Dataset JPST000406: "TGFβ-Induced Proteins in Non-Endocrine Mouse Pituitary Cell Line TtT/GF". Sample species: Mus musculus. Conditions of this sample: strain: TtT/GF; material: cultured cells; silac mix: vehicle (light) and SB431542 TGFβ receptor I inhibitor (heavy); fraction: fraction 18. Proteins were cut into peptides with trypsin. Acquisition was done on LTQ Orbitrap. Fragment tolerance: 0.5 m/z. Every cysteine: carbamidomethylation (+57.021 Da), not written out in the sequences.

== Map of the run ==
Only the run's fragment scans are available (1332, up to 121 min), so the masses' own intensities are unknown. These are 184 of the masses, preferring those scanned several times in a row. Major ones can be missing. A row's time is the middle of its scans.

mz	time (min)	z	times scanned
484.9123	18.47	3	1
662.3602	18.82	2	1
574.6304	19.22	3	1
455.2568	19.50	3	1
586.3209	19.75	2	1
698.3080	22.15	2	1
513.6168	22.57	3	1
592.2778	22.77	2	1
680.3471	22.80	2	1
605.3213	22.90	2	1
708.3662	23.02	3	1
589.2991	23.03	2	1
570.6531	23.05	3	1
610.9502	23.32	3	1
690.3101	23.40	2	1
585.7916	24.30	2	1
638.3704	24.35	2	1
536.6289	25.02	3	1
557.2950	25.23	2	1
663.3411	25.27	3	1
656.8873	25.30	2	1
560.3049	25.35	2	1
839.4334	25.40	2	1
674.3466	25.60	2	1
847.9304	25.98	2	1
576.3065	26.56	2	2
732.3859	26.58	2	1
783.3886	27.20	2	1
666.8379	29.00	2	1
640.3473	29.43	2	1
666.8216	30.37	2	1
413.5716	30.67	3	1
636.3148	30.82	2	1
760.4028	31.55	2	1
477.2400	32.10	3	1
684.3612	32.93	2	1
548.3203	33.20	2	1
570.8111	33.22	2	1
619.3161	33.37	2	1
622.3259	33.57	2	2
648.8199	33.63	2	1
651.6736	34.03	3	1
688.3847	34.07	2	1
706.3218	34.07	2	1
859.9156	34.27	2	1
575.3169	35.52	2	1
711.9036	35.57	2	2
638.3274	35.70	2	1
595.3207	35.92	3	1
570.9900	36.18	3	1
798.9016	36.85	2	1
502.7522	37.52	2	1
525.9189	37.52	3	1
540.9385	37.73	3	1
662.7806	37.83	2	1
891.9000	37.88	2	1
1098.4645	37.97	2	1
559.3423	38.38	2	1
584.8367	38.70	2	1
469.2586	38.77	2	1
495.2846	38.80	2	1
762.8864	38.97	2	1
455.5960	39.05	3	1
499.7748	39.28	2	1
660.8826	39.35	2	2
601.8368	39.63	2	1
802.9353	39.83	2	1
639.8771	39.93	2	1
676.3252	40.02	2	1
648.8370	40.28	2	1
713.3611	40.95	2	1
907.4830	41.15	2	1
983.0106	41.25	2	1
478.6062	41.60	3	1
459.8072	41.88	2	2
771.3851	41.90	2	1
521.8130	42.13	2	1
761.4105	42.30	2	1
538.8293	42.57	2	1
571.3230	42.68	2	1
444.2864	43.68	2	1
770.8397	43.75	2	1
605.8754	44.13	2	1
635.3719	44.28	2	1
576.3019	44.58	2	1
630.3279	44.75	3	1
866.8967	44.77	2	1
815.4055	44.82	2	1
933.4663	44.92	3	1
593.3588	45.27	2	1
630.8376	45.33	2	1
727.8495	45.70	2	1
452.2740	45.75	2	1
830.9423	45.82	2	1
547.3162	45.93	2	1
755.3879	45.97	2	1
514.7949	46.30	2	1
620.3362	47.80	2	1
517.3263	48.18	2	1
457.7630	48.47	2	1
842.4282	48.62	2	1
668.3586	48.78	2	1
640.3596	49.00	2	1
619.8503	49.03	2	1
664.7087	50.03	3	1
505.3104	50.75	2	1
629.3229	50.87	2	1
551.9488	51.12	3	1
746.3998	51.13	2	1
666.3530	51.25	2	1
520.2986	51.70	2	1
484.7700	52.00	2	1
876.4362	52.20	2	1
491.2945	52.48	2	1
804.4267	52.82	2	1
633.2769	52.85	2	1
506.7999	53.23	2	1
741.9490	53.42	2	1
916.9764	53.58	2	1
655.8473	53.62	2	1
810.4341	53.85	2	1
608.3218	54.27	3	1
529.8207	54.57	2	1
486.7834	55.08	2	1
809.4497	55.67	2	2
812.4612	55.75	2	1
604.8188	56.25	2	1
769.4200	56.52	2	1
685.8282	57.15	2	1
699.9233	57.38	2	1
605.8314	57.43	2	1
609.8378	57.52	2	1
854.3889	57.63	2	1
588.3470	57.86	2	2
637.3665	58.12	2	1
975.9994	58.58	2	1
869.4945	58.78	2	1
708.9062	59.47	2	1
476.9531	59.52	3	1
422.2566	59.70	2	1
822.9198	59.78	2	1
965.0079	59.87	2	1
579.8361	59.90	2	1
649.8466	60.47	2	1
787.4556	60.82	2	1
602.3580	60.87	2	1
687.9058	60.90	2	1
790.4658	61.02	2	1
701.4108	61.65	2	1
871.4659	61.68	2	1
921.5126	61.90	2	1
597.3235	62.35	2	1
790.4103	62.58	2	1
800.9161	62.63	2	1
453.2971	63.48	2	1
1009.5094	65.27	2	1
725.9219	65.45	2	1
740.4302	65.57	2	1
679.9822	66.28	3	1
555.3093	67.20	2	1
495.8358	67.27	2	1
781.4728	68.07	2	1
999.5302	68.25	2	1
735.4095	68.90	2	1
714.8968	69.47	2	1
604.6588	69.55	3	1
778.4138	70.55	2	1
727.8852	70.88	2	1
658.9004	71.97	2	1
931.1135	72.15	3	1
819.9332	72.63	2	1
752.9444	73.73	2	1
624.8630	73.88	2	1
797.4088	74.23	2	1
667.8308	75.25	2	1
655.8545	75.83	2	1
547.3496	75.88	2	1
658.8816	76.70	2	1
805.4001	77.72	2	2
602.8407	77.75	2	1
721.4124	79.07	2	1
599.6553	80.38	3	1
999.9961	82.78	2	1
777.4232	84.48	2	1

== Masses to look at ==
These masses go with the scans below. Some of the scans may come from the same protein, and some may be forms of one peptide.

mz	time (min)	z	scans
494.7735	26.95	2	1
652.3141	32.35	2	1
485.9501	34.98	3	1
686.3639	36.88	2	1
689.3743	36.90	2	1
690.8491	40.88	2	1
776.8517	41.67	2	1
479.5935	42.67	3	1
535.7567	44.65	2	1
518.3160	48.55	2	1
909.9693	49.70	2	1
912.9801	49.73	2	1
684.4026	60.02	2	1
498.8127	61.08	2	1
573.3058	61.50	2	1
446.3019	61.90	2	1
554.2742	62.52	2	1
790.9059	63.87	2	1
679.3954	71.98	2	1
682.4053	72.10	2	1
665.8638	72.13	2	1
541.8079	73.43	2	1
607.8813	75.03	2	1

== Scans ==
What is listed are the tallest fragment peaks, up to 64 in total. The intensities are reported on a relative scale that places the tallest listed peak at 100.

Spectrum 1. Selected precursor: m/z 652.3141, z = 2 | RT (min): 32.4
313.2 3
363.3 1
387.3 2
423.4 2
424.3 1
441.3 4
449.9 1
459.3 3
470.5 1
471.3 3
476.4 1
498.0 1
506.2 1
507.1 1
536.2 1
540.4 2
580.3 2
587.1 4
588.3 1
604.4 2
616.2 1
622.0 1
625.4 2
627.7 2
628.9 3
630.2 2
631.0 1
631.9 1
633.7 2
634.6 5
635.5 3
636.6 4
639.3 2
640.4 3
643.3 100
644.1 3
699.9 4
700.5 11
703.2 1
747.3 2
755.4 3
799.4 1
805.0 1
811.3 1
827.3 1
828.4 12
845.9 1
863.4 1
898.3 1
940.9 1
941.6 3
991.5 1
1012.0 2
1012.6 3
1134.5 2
Rank 1: QYALQCVQCK(+6)
Est. probability: 99%
Matched peaks: 313.2: y2 +CK(+6), 441.3: y3 +Q, 700.5: y5 +CV, 828.4: y6 +Q, 941.6: y7 +L, 471.3: y7++, 1012.6: y8 +A, 423.4: y3-H2O, 459.3: b4-NH3, 747.3: b6-NH3, 1134.5: b9-NH3, 643.3: precursor-H2O++

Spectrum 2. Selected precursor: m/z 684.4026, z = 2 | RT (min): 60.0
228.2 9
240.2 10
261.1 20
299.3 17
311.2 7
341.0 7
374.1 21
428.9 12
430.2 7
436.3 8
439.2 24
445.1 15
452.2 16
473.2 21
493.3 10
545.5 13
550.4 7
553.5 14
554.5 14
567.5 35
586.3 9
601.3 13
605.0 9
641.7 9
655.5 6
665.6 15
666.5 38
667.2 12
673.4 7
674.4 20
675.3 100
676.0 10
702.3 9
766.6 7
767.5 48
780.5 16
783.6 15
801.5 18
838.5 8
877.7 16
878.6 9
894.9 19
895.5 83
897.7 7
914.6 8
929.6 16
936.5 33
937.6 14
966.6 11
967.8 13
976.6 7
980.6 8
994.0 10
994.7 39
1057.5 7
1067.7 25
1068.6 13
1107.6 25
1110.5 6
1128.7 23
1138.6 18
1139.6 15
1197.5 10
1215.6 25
Rank 1: LFLVQTVQQASK(+6)
Est. probability: 99%
Matched peaks: 240.2: y2 +SK(+6), 311.2: y3 +A, 439.2: y4 +Q, 567.5: y5 +Q, 666.5: y6 +V, 767.5: y7 +T, 895.5: y8 +Q, 994.7: y9 +V, 1107.6: y10 +L, 261.1: b2 +LF, 374.1: b3 +L, 473.2: b4 +V, 601.3: b5 +Q, 702.3: b6 +T, 801.5: b7 +V, 929.6: b8 +Q, 1057.5: b9 +Q, 1128.7: b10 +A, 1215.6: b11 +S, 550.4: y5-NH3, 976.6: y9-H2O, 783.6: b7-H2O, 1110.5: b10-H2O, 675.3: precursor-H2O++

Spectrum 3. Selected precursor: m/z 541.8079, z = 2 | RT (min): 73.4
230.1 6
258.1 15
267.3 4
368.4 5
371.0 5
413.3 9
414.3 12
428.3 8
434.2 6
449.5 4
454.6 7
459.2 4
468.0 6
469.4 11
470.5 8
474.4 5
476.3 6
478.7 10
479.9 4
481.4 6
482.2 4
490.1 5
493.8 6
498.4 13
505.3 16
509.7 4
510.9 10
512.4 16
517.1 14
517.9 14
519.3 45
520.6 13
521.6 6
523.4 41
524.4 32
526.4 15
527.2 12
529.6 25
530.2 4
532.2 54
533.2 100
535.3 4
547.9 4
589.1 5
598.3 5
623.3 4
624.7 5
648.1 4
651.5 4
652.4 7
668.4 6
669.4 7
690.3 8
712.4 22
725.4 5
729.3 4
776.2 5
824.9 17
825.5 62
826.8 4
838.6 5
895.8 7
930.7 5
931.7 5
Rank 1: WALGQIFNK(+6)
Est. probability: 99%
Matched peaks: 267.3: y2 +NK(+6), 414.3: y3 +F, 712.4: y6 +GQI, 825.5: y7 +L, 413.3: y7++, 258.1: b2 +WA, 428.3: b4 +LG, 669.4: b6 +QI, 652.4: b6-NH3, 230.1: a2, 533.2: precursor-H2O++

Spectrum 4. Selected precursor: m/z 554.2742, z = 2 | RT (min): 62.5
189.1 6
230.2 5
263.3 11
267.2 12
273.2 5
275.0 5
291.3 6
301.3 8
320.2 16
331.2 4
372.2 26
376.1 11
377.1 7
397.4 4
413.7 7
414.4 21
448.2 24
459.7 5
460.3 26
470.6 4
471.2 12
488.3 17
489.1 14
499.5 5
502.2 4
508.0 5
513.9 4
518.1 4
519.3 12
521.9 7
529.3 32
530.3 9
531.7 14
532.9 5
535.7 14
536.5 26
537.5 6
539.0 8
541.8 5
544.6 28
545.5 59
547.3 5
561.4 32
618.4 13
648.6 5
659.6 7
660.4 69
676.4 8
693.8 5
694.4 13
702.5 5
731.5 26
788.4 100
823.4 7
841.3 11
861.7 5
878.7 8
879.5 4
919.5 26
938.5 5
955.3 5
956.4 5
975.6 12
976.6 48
Rank 1: MGMGAVFFNK(+6)
Est. probability: 99%
Matched peaks: 267.2: y2 +NK(+6), 414.4: y3 +F, 561.4: y4 +F, 660.4: y5 +V, 731.5: y6 +A, 788.4: y7 +G, 919.5: y8 +M, 460.3: y8++, 976.6: y9 +G, 489.1: y9++, 189.1: b2 +MG, 320.2: b3 +M, 448.2: b5 +GA, 547.3: b6 +V, 694.4: b7 +F, 841.3: b8 +F, 529.3: b6-H2O, 676.4: b7-H2O, 823.4: b8-H2O, 938.5: b9-NH3, 519.3: a6, 545.5: precursor-H2O++, 530.3: b6-H2O isotope

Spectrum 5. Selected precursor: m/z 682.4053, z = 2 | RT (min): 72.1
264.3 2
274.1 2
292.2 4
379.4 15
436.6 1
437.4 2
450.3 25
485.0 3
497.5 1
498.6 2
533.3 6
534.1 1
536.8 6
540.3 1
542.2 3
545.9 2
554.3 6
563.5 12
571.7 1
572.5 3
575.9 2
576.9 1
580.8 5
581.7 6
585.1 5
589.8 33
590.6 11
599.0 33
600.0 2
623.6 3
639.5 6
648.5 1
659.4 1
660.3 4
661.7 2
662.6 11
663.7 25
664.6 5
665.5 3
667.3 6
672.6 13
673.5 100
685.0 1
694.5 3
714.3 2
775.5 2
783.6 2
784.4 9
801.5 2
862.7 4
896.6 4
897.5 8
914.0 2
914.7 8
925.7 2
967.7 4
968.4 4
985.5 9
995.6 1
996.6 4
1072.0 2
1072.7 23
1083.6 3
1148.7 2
Rank 1: QYPISLVLAPTR(+6)
Est. probability: 99%
Matched peaks: 379.4: y3 +PTR(+6), 450.3: y4 +A, 563.5: y5 +L, 662.6: y6 +V, 862.7: y8 +SL, 1072.7: y10 +PI, 292.2: b2 +QY, 801.5: b7, 914.7: b8 +L, 572.5: b5-NH3, 783.6: b7-H2O, 784.4: b7-NH3, 896.6: b8-H2O, 897.5: b8-NH3, 967.7: b9-H2O, 673.5: precursor-H2O++

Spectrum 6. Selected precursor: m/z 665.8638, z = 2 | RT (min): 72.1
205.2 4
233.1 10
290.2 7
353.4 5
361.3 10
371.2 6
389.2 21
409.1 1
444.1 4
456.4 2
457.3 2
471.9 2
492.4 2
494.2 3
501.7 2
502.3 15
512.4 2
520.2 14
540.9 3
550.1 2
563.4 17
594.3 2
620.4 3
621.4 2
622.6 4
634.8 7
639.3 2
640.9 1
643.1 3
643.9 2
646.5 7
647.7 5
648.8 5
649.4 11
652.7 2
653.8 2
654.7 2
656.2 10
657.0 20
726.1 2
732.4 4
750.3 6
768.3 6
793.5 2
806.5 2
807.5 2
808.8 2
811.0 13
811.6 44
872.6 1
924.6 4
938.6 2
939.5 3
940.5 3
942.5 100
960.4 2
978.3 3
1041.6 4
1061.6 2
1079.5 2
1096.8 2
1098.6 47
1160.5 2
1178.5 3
Rank 1: TMGVMFTPLTVK(+6)
Est. probability: 99%
Matched peaks: 563.4: y5, 811.6: y7 +FT, 942.5: y8 +M, 471.9: y8++, 1041.6: y9 +V, 1098.6: y10 +G, 233.1: b2 +TM, 290.2: b3 +G, 389.2: b4 +V, 520.2: b5 +M, 768.3: b7 +FT, 978.3: b9 +PL, 1079.5: b10 +T, 1178.5: b11 +V, 646.5: y6-H2O, 793.5: y7-H2O, 924.6: y8-H2O, 371.2: b4-H2O, 502.3: b5-H2O, 649.4: b6-H2O, 750.3: b7-H2O, 960.4: b9-H2O, 205.2: a2, 361.3: a4, 639.3: a6, 657.0: precursor-H2O++

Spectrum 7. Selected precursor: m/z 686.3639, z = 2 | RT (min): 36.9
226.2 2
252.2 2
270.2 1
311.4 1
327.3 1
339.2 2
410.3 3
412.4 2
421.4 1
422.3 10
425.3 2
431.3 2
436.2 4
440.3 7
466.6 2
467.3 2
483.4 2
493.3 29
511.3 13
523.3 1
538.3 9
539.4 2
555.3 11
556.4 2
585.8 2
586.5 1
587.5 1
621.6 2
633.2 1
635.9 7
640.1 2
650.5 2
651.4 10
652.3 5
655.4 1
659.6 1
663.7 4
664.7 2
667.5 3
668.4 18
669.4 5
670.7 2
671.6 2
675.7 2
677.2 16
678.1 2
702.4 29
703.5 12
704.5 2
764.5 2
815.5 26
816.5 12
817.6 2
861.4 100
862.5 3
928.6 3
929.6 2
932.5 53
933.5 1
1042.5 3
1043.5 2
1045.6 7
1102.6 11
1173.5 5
Rank 1: TPAGLAPTNLSSSR
Est. probability: 99%
Matched peaks: 436.2: y4, 861.4: y8, 431.3: y8++, 932.5: y9 +A, 1045.6: y10 +L, 1102.6: y11 +G, 1173.5: y12 +A, 635.9: y13++ +P, 440.3: b5, 511.3: b6 +A, 422.3: b5-H2O, 493.3: b6-H2O, 412.4: a5, 483.4: a6, 677.2: precursor-H2O++, 862.5: y8 isotope, 933.5: y9 isotope

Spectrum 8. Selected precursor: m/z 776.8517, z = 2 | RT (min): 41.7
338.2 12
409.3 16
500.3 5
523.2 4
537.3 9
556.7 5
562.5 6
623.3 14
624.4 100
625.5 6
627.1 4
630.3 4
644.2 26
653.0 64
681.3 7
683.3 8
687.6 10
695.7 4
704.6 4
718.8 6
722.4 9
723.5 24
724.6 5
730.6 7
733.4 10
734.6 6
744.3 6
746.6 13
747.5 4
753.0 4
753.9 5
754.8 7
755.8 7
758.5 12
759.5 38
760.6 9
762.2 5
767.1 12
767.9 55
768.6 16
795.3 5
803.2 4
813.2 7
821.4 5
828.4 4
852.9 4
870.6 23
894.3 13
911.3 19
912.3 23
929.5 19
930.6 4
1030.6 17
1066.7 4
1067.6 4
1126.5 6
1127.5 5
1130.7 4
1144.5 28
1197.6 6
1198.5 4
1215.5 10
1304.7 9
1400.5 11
Rank 1: TFCNCFVSQAGQK(+6)
Est. probability: 99%
Matched peaks: 338.2: y3 +GQK(+6), 409.3: y4 +A, 537.3: y5 +Q, 624.4: y6 +S, 723.5: y7 +V, 870.6: y8 +F, 1030.6: y9 +C, 1304.7: y11 +CN, 653.0: y11++, 523.2: b4, 683.3: b5 +C, 929.5: b7 +FV, 1215.5: b10 +SQA, 813.2: b6-NH3, 912.3: b7-NH3, 1197.6: b10-H2O, 1144.5: b9 or y10, 767.9: precursor-H2O++, 625.5: y6 isotope, 724.6: y7 isotope, 930.6: b7 isotope

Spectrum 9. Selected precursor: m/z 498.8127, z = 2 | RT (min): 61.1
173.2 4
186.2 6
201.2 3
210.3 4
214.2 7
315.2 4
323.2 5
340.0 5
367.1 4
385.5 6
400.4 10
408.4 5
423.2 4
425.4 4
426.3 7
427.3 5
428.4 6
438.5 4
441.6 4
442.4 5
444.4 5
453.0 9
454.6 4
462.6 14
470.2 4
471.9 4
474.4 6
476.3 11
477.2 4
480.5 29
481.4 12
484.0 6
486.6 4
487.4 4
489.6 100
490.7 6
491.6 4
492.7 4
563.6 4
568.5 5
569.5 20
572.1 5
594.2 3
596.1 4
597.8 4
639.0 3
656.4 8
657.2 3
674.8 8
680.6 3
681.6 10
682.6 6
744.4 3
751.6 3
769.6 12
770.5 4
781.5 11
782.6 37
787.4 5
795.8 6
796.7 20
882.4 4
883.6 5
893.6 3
Rank 1: LSNIFVIGK(+6)
Est. probability: 99%
Matched peaks: 210.3: y2 +GK(+6), 569.5: y5 +FVI, 796.7: y7 +NI, 883.6: y8 +S, 201.2: b2 +LS, 428.4: b4 +NI, 656.4: b6-H2O, 769.6: b7-H2O, 173.2: a2, 400.4: a4, 489.6: precursor-H2O++

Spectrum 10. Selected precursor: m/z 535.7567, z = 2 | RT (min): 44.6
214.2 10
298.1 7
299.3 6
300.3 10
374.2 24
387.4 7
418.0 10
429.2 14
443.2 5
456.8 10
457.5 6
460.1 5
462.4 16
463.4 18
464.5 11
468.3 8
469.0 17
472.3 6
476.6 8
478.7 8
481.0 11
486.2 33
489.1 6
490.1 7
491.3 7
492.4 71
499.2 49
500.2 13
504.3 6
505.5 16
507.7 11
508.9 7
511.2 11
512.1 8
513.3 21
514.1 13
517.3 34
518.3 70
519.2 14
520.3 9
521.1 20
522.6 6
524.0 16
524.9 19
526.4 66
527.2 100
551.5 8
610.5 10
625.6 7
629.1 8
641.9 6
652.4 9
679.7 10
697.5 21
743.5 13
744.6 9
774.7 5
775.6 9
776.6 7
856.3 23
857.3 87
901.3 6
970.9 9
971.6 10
Rank 1: VNCSFYFK(+6)
Est. probability: 99%
Matched peaks: 300.3: y2 +FK(+6), 463.4: y3 +Y, 610.5: y4 +F, 697.5: y5 +S, 857.3: y6 +C, 971.6: y7 +N, 486.2: y7++, 214.2: b2 +VN, 374.2: b3 +C, 443.2: b4-H2O, 527.2: precursor-H2O++

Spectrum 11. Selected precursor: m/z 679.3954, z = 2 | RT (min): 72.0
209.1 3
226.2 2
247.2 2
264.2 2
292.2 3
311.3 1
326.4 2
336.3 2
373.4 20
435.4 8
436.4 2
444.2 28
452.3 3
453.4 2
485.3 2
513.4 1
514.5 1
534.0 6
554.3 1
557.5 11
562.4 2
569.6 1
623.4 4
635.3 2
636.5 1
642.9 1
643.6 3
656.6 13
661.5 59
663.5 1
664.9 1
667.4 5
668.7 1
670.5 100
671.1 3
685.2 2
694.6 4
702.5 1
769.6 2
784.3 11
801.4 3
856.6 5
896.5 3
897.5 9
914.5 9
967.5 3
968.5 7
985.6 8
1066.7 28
Against scan 5, the neutral mass is about 6.02 Da lighter. Recurring here: scan 5's b2, b7 and b8. Moved by the same mass: that scan's y3 to 373.4, y4 to 444.2, y5 to 557.5, y6 to 656.6, y8 to 856.6.
Rank 1: QYPISLVLAPTR
Est. probability: 99%
Matched peaks: 373.4: y3 +PTR, 444.2: y4 +A, 557.5: y5 +L, 656.6: y6 +V, 769.6: y7 +L, 856.6: y8 +S, 1066.7: y10 +PI, 534.0: y10++, 292.2: b2 +QY, 702.5: b6, 801.4: b7 +V, 914.5: b8 +L, 985.6: b9 +A, 896.5: b8-H2O, 897.5: b8-NH3, 967.5: b9-H2O, 968.5: b9-NH3, 670.5: precursor-H2O++

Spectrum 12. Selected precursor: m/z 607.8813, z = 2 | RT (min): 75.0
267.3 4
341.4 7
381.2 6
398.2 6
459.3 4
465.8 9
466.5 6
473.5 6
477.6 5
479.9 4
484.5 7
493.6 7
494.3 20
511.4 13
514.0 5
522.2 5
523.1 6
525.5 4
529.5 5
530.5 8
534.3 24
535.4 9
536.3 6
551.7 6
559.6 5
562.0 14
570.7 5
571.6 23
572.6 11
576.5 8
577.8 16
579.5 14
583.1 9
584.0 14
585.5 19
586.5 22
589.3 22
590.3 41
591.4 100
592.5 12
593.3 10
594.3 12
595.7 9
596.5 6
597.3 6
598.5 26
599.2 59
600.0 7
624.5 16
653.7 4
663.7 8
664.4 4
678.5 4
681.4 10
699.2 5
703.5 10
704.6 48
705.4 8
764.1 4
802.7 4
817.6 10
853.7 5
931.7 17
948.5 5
Rank 1: LGINLLGGPLGGK(+6)
Est. probability: 99%
Matched peaks: 267.3: y3 +GGK(+6), 534.3: y6 +GPL, 591.4: y7 +G, 704.6: y8 +L, 817.6: y9 +L, 931.7: y10 +N, 398.2: b4, 511.4: b5 +L, 624.5: b6 +L, 681.4: b7 +G, 948.5: b10 +GPL, 459.3: y5-H2O, 381.2: b4-NH3, 494.3: b5-NH3, 664.4: b7-NH3, 599.2: precursor-H2O++, 535.4: y6 isotope, 592.5: y7 isotope, 705.4: y8 isotope

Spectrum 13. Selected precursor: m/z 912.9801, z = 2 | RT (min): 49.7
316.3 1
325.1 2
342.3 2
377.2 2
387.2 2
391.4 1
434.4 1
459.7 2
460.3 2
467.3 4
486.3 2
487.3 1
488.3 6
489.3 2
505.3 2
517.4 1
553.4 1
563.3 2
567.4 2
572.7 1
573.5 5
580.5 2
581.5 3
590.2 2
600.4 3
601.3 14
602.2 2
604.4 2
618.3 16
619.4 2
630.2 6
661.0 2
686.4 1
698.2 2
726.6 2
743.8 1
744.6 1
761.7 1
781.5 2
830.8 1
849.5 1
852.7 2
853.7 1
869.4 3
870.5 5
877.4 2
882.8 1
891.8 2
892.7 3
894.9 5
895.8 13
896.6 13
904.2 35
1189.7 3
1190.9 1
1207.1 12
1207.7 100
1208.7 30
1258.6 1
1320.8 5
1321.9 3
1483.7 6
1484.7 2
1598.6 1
Rank 1: QNVYIPGSNATLTNAAGK(+6)
Est. probability: 90%
Matched peaks: 781.5: y8, 1207.7: y13, 1320.8: y14 +I, 661.0: y14++, 1483.7: y15 +Y, 505.3: b4, 618.3: b5 +I, 1189.7: y13-H2O, 325.1: b3-NH3, 488.3: b4-NH3, 600.4: b5-H2O, 601.3: b5-NH3, 904.2: precursor-H2O++, 489.3: b4-NH3 isotope, 602.2: b5-NH3 isotope, 619.4: b5 isotope, 1190.9: y13-H2O isotope, 1208.7: y13 isotope, 1321.9: y14 isotope, 1484.7: y15 isotope

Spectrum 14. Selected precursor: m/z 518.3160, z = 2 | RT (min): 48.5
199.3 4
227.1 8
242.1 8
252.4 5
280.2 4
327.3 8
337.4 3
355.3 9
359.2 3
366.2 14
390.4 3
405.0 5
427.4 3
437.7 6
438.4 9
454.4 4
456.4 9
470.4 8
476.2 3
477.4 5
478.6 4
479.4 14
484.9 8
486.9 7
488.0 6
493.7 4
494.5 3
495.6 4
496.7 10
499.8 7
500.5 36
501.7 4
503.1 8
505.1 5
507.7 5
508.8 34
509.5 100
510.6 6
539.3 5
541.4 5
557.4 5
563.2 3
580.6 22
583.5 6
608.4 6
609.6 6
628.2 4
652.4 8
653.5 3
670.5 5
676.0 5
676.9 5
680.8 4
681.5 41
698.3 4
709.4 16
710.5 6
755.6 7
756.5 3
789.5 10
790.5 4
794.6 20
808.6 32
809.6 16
Rank 1: AGILTTLNAR(+6)
Est. probability: 99%
Matched peaks: 252.4: y2 +AR(+6), 366.2: y3 +N, 479.4: y4 +L, 580.6: y5 +T, 681.5: y6 +T, 794.6: y7 +L, 242.1: b3 +AGI, 355.3: b4 +L, 456.4: b5 +T, 557.4: b6 +T, 670.5: b7 +L, 337.4: b4-H2O, 438.4: b5-H2O, 509.5: precursor-H2O++

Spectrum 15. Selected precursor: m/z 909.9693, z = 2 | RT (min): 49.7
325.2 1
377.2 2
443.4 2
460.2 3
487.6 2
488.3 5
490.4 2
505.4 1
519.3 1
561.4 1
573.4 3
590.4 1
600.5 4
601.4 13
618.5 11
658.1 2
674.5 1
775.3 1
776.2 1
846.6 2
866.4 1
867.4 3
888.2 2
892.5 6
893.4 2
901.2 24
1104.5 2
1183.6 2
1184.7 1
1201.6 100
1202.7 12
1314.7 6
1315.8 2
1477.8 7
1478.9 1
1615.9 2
Against scan 13, the neutral mass is about 6.02 Da lighter. The peaks in common include scan 13's b5. Moved by the same mass, divided by the ion's charge: that scan's y13 to 1201.6, y14 to 1314.7, y14++ to 658.1, y15 to 1477.8.
Rank 1: QNVYIPGSNATLTNAAGK
Est. probability: 99%
Matched peaks: 460.2: y5, 561.4: y6 +T, 674.5: y7 +L, 1104.5: y12, 1201.6: y13 +P, 1314.7: y14 +I, 658.1: y14++, 1477.8: y15 +Y, 618.5: b5, 1615.9: b16, 1183.6: y13-H2O, 488.3: b4-NH3, 600.5: b5-H2O, 601.4: y13++ or b5-NH3, 901.2: precursor-H2O++, 1202.7: y13 isotope, 1315.8: y14 isotope, 1478.9: y15 isotope

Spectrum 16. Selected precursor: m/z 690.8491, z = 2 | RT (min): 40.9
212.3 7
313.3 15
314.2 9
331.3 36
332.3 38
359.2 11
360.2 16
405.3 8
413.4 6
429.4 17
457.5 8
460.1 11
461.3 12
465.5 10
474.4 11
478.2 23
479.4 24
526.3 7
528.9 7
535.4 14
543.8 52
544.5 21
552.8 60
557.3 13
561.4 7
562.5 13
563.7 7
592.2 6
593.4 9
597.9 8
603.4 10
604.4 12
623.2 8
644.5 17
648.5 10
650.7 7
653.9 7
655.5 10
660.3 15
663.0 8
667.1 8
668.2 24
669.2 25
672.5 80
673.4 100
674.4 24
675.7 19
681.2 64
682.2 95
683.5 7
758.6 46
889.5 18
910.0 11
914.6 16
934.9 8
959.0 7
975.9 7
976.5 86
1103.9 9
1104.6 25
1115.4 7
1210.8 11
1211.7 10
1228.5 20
Rank 1: LYQSMNSQYLK(+6)
Est. probability: 99%
Matched peaks: 429.4: y3 +YLK(+6), 557.3: y4 +Q, 644.5: y5 +S, 758.6: y6 +N, 889.5: y7 +M, 976.5: y8 +S, 1104.6: y9 +Q, 552.8: y9++, 405.3: b3 +LYQ, 623.2: b5 +SM, 1115.4: b9, 1228.5: b10 +L, 474.4: b4-H2O, 682.2: precursor-H2O++

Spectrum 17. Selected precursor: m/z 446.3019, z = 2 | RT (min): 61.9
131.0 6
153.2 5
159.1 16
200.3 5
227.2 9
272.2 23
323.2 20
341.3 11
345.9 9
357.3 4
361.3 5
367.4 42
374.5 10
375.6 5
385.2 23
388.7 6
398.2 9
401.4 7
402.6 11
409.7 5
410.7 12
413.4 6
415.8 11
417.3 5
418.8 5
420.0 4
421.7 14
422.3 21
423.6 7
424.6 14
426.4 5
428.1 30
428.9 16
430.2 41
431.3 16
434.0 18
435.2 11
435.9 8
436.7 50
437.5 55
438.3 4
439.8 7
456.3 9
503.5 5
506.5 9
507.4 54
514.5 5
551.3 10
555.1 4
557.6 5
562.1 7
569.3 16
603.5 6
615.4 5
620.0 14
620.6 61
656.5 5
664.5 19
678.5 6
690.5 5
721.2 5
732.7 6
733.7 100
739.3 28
Rank 1: SALLALGLK(+6)
Est. probability: 99%
Matched peaks: 153.2: y1 +K(+6), 323.2: y3 +GL, 507.4: y5 +AL, 620.6: y6 +L, 733.7: y7 +L, 367.4: y7++, 159.1: b2 +SA, 272.2: b3 +L, 385.2: b4 +L, 456.3: b5 +A, 569.3: b6 +L, 739.3: b8 +GL, 551.3: b6-H2O, 131.0: a2, 357.3: a4, 437.5: precursor-H2O++

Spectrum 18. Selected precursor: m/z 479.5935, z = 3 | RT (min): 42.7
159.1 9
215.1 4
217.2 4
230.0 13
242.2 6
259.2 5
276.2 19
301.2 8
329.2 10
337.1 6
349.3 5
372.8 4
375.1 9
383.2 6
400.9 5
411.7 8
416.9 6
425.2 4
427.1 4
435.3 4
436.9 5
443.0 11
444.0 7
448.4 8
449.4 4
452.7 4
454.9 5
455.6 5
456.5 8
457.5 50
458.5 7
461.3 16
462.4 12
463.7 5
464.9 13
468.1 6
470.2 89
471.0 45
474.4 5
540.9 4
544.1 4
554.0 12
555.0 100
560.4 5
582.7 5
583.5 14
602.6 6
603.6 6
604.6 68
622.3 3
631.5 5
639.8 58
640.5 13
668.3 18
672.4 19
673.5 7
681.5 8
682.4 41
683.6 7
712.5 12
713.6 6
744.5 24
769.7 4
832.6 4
Rank 1: TGAVYLCPLTAHK(+6)
Est. probability: 99%
Matched peaks: 672.4: y6, 416.9: y7++ +C, 555.0: y9++ +YL, 604.6: y10++ +V, 639.8: y11++ +A, 668.3: y12++ +G, 159.1: b2 +TG, 230.0: b3 +A, 329.2: b4 +V, 383.2: b7++ +YLC, 301.2: a4, 673.5: y6 isotope

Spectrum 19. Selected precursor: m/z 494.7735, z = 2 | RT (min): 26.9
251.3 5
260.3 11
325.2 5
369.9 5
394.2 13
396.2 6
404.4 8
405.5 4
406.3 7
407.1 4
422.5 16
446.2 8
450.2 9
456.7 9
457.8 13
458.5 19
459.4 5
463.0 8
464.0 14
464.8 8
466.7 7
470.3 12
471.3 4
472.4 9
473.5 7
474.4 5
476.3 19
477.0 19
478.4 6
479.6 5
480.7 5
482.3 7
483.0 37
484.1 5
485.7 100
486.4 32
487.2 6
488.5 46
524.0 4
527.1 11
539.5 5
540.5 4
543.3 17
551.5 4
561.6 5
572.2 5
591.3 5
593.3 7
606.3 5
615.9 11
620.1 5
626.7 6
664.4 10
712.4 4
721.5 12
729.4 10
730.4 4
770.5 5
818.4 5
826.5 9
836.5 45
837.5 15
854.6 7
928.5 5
Rank 1: R(+6)PWFAGDK(+6)
Est. probability: 99%
Matched peaks: 325.2: y3 +GDK(+6), 396.2: y4 +A, 543.3: y5 +F, 729.4: y6 +W, 826.5: y7 +P, 260.3: b2 +R(+6)P, 664.4: b5 +WFA, 721.5: b6 +G, 836.5: b7 +D, 712.4: y6-NH3, 818.4: b7-H2O, 485.7: precursor-H2O++, 730.4: y6 isotope, 837.5: b7 isotope

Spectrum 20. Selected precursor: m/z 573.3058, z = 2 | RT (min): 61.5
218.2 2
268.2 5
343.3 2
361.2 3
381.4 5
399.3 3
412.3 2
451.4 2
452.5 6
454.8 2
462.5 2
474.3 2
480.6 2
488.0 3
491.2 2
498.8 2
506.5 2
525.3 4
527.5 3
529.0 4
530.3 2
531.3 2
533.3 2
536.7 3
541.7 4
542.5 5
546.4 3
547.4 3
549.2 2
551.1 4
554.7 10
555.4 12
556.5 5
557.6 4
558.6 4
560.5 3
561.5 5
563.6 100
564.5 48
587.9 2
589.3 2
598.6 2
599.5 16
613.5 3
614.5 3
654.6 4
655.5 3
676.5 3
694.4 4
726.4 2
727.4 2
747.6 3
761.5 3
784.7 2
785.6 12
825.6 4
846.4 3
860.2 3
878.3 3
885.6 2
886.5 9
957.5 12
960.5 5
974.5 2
Rank 1: TSATWFALSR(+6)
Est. probability: 99%
Matched peaks: 268.2: y2 +SR(+6), 381.4: y3 +L, 452.5: y4 +A, 599.5: y5 +F, 785.6: y6 +W, 886.5: y7 +T, 957.5: y8 +A, 361.2: b4, 547.4: b5 +W, 694.4: b6 +F, 343.3: b4-H2O, 676.5: b6-H2O

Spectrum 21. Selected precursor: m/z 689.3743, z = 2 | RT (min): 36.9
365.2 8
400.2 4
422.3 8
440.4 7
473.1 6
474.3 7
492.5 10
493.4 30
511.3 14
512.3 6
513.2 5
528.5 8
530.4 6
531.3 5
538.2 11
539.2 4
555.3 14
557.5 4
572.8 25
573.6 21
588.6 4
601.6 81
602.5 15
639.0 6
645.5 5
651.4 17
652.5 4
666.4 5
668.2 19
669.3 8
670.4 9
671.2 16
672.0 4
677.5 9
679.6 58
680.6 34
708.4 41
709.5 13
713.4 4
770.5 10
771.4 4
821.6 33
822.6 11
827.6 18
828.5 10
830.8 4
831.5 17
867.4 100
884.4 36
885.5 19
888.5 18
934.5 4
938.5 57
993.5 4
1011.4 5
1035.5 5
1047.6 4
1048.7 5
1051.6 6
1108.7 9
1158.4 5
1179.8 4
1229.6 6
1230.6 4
Compared with scan 7, the neutral mass is about 6.02 Da heavier. Shared peaks include scan 7's b5 and b6. Moved by the same mass, divided by the ion's charge: that scan's y8 to 867.4, y9 to 938.5, y10 to 1051.6, y11 to 1108.7, y13++ to 639.0.
Rank 1: TPAGLAPTNLSSSR(+6)
Est. probability: 99%
Matched peaks: 555.3: y5, 770.5: y7 +TN, 867.4: y8 +P, 938.5: y9 +A, 1051.6: y10 +L, 1108.7: y11 +G, 639.0: y13++ +PA, 440.4: b5, 511.3: b6 +A, 538.2: y5-NH3, 651.4: y6-H2O, 422.3: b5-H2O, 493.4: b6-H2O, 512.3: b6 isotope, 539.2: y5-NH3 isotope, 652.5: y6-H2O isotope, 771.4: y7 isotope

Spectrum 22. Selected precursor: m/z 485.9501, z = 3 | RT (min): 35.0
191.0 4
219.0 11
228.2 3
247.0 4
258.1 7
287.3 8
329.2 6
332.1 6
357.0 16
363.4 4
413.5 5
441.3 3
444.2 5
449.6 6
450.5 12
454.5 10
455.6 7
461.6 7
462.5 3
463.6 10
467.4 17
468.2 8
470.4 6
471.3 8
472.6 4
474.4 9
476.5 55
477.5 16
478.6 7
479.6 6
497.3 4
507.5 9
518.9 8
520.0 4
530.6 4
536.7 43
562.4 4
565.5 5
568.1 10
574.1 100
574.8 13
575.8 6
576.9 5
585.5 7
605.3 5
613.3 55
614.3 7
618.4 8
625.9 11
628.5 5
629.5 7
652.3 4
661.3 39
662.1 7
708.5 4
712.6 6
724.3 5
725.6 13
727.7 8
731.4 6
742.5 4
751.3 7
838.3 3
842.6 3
Rank 1: K(+6)AVLFCLSEDK(+6)K(+6)
Est. probability: 99%
Matched peaks: 618.4: y5, 731.4: y6 +L, 625.9: y10++, 661.3: y11++ +A, 565.5: b5, 725.6: b6 +C, 463.6: b8++ +LS, 454.5: b8-H2O++

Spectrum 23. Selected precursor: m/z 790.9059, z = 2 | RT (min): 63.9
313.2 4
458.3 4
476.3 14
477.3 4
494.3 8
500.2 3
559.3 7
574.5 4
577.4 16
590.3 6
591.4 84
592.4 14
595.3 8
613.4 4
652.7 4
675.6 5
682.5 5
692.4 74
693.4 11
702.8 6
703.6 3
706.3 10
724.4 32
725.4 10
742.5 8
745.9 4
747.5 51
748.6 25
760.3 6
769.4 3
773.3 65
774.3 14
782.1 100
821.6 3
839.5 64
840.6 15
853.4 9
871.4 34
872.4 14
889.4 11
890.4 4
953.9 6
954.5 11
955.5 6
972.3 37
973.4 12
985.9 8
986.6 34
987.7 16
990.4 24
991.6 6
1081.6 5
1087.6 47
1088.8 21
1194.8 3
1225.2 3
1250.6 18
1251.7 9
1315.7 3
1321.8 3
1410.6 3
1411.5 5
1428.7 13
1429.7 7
Rank 1: TGTAYTFFTPNNIK(+6)
Est. probability: 99%
Matched peaks: 591.4: y5, 692.4: y6 +T, 839.5: y7 +F, 986.6: y8 +F, 1087.6: y9 +T, 1250.6: y10 +Y, 1321.8: y11 +A, 595.3: b6, 742.5: b7 +F, 889.4: b8 +F, 990.4: b9 +T, 1315.7: b12 +PNN, 1428.7: b13 +I, 313.2: b4-H2O, 577.4: b6-H2O, 724.4: b7-H2O, 871.4: b8-H2O, 1410.6: b13-H2O, 476.3: y4-H2O or b5-H2O, 782.1: precursor-H2O++, 592.4: y5 isotope, 693.4: y6 isotope, 725.4: b7-H2O isotope, 840.6: y7 isotope, 872.4: b8-H2O isotope, 890.4: b8 isotope, 987.7: y8 isotope, 991.6: b9 isotope, 1088.8: y9 isotope, 1251.7: y10 isotope, 1429.7: b13 isotope

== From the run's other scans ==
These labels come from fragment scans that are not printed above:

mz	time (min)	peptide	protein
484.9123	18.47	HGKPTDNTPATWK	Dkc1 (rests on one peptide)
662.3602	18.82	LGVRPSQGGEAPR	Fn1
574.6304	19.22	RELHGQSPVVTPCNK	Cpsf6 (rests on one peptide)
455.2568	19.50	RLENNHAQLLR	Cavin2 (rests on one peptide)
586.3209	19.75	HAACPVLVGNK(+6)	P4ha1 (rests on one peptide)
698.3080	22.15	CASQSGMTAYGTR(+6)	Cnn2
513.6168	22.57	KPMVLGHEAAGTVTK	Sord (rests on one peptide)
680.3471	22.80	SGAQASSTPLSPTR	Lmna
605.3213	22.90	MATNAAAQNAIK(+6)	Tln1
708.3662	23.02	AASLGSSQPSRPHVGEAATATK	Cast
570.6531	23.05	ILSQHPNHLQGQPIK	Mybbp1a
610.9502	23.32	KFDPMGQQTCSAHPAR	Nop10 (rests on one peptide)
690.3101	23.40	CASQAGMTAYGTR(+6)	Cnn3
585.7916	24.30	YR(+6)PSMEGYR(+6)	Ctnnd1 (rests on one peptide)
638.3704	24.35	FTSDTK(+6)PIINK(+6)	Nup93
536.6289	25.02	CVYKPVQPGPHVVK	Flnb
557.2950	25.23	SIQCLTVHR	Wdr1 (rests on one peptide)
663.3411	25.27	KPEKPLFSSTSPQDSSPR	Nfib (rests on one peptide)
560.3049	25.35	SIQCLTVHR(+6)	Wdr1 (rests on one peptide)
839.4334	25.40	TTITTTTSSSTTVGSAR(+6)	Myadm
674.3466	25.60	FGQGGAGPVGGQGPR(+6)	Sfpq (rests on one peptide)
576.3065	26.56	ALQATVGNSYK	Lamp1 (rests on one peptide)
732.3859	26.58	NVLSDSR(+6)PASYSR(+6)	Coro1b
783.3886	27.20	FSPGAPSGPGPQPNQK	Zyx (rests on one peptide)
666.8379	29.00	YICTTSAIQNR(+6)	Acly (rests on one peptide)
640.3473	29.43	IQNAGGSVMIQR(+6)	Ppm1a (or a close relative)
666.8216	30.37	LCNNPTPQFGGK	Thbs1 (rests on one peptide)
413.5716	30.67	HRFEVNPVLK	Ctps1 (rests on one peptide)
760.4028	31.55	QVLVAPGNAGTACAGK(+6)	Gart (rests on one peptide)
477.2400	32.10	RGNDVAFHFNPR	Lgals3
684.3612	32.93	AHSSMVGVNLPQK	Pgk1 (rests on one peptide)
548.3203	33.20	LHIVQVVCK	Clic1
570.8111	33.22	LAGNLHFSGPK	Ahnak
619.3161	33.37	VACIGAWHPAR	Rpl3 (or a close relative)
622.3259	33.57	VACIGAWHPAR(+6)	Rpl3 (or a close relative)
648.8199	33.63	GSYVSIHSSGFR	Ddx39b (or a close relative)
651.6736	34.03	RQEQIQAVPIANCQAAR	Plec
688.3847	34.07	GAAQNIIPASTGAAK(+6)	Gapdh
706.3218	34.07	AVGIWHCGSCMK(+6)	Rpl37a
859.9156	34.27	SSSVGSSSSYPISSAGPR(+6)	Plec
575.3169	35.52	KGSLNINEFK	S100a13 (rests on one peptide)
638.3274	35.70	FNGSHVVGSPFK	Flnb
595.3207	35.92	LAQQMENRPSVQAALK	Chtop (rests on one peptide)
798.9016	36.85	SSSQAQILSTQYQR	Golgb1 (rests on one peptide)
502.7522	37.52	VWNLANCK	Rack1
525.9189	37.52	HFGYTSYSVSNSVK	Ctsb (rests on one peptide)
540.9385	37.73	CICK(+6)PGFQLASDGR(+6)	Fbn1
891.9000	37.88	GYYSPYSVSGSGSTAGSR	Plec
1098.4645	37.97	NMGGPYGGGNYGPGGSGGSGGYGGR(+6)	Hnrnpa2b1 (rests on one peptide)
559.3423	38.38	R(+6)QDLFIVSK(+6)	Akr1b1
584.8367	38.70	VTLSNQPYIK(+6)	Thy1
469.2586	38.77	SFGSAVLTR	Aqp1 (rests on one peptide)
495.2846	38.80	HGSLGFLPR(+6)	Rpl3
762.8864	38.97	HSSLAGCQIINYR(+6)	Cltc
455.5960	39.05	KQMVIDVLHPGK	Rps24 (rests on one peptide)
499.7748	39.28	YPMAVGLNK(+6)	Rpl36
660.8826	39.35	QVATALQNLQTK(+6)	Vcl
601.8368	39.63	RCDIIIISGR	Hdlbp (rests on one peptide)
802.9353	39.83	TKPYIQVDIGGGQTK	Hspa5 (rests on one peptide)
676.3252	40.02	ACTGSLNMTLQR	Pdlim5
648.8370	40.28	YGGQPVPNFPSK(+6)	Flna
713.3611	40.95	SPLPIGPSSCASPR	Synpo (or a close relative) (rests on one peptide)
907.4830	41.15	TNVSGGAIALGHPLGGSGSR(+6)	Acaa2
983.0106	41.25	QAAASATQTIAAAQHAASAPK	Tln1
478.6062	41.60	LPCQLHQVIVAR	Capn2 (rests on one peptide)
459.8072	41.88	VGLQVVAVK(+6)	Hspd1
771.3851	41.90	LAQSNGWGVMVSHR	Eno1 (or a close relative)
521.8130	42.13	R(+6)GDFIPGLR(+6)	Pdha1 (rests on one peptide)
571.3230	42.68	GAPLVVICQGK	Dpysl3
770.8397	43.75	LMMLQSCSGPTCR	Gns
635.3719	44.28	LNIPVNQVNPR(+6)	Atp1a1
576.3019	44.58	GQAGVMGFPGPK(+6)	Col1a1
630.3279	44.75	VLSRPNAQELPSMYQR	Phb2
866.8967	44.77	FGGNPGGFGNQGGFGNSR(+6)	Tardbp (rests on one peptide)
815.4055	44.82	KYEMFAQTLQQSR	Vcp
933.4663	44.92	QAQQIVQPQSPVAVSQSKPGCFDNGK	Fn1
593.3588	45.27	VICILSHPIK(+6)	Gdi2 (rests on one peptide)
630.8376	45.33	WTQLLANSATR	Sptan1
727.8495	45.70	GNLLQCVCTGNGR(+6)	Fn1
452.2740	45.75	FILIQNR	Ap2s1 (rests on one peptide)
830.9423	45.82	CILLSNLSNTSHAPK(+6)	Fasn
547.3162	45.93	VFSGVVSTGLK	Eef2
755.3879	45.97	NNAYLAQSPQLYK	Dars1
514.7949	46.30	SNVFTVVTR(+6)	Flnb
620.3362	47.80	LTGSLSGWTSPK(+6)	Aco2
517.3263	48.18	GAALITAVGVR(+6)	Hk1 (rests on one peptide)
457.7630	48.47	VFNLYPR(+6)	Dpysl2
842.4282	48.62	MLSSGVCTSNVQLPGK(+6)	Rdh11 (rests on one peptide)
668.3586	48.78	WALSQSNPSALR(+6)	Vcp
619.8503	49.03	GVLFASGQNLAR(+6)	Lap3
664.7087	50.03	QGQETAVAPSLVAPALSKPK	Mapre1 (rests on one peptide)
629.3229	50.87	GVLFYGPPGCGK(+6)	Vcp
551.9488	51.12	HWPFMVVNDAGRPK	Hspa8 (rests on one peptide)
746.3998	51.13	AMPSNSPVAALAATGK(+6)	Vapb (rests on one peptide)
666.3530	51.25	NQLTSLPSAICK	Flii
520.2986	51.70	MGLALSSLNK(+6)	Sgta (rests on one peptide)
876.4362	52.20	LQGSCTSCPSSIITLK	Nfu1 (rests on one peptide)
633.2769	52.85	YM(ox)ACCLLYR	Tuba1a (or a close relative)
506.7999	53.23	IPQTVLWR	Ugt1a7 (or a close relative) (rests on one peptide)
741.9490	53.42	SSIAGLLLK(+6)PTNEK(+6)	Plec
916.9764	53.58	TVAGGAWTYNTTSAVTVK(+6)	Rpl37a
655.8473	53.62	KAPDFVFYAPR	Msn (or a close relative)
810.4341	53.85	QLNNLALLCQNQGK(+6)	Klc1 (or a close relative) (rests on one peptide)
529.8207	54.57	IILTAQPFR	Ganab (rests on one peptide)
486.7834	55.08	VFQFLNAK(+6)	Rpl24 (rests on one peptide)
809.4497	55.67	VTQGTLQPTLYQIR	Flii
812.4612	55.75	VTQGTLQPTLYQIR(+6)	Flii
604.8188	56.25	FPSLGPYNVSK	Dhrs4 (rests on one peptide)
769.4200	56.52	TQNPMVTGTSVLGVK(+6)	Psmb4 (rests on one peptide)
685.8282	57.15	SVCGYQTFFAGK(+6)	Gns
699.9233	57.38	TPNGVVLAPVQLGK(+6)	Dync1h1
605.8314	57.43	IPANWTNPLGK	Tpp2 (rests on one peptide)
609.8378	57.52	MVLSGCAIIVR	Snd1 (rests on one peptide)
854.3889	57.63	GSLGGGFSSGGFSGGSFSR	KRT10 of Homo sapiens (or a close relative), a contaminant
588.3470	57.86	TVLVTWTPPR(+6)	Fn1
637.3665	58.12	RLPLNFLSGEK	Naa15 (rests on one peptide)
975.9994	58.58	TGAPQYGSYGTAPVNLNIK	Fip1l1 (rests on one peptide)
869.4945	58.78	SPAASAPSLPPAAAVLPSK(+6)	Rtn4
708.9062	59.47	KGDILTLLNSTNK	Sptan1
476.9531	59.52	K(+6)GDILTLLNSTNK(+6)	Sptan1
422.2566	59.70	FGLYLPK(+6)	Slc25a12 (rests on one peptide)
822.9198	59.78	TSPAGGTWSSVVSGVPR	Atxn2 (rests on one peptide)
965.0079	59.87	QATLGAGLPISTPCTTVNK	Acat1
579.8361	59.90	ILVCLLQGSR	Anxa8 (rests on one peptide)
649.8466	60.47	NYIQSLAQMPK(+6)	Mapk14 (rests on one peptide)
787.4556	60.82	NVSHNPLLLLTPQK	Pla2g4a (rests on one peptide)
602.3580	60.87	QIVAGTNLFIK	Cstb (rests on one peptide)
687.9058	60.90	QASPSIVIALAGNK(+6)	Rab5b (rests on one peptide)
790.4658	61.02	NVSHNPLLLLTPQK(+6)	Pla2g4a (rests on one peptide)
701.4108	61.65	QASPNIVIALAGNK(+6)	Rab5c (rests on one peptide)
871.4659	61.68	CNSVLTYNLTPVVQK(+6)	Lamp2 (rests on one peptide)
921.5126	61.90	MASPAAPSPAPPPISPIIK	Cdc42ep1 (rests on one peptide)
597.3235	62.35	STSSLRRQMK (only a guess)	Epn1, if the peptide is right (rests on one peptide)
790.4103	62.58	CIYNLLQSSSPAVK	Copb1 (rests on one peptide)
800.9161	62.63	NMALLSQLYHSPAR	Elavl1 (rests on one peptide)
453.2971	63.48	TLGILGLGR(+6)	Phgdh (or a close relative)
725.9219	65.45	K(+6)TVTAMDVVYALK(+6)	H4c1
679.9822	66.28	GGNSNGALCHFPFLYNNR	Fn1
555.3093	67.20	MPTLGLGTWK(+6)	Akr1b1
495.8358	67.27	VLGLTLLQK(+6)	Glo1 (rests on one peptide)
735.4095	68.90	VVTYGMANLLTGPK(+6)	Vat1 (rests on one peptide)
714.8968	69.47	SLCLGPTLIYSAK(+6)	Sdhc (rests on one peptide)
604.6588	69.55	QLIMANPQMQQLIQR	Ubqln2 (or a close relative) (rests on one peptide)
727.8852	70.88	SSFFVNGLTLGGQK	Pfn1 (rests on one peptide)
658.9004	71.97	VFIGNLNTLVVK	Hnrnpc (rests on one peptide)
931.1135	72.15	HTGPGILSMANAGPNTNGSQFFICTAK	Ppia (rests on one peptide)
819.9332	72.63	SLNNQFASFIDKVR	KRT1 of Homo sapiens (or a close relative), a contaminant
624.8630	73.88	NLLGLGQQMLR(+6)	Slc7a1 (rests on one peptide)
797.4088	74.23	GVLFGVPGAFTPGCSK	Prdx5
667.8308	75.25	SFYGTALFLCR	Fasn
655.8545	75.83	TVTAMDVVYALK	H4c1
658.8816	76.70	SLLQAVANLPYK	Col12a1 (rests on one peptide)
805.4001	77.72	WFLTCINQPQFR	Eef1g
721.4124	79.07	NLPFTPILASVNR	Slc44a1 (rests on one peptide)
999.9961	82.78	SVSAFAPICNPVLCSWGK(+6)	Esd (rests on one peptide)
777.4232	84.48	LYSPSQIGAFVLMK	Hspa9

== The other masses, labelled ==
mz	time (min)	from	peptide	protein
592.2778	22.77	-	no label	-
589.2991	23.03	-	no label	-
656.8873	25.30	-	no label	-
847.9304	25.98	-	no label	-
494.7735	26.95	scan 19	R(+6)PWFAGDK(+6)	Gstm7 (or a close relative)
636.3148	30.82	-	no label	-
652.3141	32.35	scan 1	QYALQCVQCK(+6)	Fhl2
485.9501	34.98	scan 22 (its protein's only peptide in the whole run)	K(+6)AVLFCLSEDK(+6)K(+6)	Cfl1 (rests on one peptide)
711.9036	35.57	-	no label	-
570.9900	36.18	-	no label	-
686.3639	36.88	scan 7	TPAGLAPTNLSSSR	Srrm2
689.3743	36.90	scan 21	TPAGLAPTNLSSSR(+6)	Srrm2
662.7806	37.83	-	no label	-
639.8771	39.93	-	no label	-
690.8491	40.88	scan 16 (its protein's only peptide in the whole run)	LYQSMNSQYLK(+6)	Ctsa (rests on one peptide)
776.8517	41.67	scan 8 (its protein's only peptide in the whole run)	TFCNCFVSQAGQK(+6)	Plaa (rests on one peptide)
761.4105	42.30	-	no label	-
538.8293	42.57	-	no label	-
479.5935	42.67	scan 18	TGAVYLCPLTAHK(+6)	Itga3
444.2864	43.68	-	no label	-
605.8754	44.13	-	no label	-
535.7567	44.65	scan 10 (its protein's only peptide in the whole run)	VNCSFYFK(+6)	U2af1 (or a close relative) (rests on one peptide)
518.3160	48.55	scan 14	AGILTTLNAR(+6)	Mcm7
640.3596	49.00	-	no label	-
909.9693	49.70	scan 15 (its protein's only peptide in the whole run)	QNVYIPGSNATLTNAAGK	Pcdhga4 (rests on one peptide)
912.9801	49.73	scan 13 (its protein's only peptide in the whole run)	QNVYIPGSNATLTNAAGK(+6)	Pcdhga4 (rests on one peptide)
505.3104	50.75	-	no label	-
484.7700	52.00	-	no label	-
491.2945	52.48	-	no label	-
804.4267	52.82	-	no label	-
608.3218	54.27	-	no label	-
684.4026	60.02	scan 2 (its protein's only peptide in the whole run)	LFLVQTVQQASK(+6)	Lxn (rests on one peptide)
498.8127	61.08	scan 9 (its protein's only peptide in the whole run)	LSNIFVIGK(+6)	Rps4x (rests on one peptide)
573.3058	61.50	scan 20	TSATWFALSR(+6)	Atp1a1
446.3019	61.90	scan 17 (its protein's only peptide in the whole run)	SALLALGLK(+6)	Sf3a3 (rests on one peptide)
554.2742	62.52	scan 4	MGMGAVFFNK(+6)	Aldh1l2
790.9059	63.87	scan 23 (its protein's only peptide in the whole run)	TGTAYTFFTPNNIK(+6)	Ddx5 (rests on one peptide)
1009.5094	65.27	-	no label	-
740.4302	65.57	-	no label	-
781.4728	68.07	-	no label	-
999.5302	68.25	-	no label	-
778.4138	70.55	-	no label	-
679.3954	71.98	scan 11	QYPISLVLAPTR	D1Pas1 (or a close relative)
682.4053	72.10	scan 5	QYPISLVLAPTR(+6)	D1Pas1 (or a close relative)
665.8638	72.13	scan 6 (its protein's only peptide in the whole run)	TMGVMFTPLTVK(+6)	Eif3f (rests on one peptide)
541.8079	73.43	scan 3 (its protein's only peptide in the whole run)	WALGQIFNK(+6)	Mgat1 (rests on one peptide)
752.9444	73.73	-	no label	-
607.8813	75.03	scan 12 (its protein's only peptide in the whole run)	LGINLLGGPLGGK(+6)	Nek9 (rests on one peptide)
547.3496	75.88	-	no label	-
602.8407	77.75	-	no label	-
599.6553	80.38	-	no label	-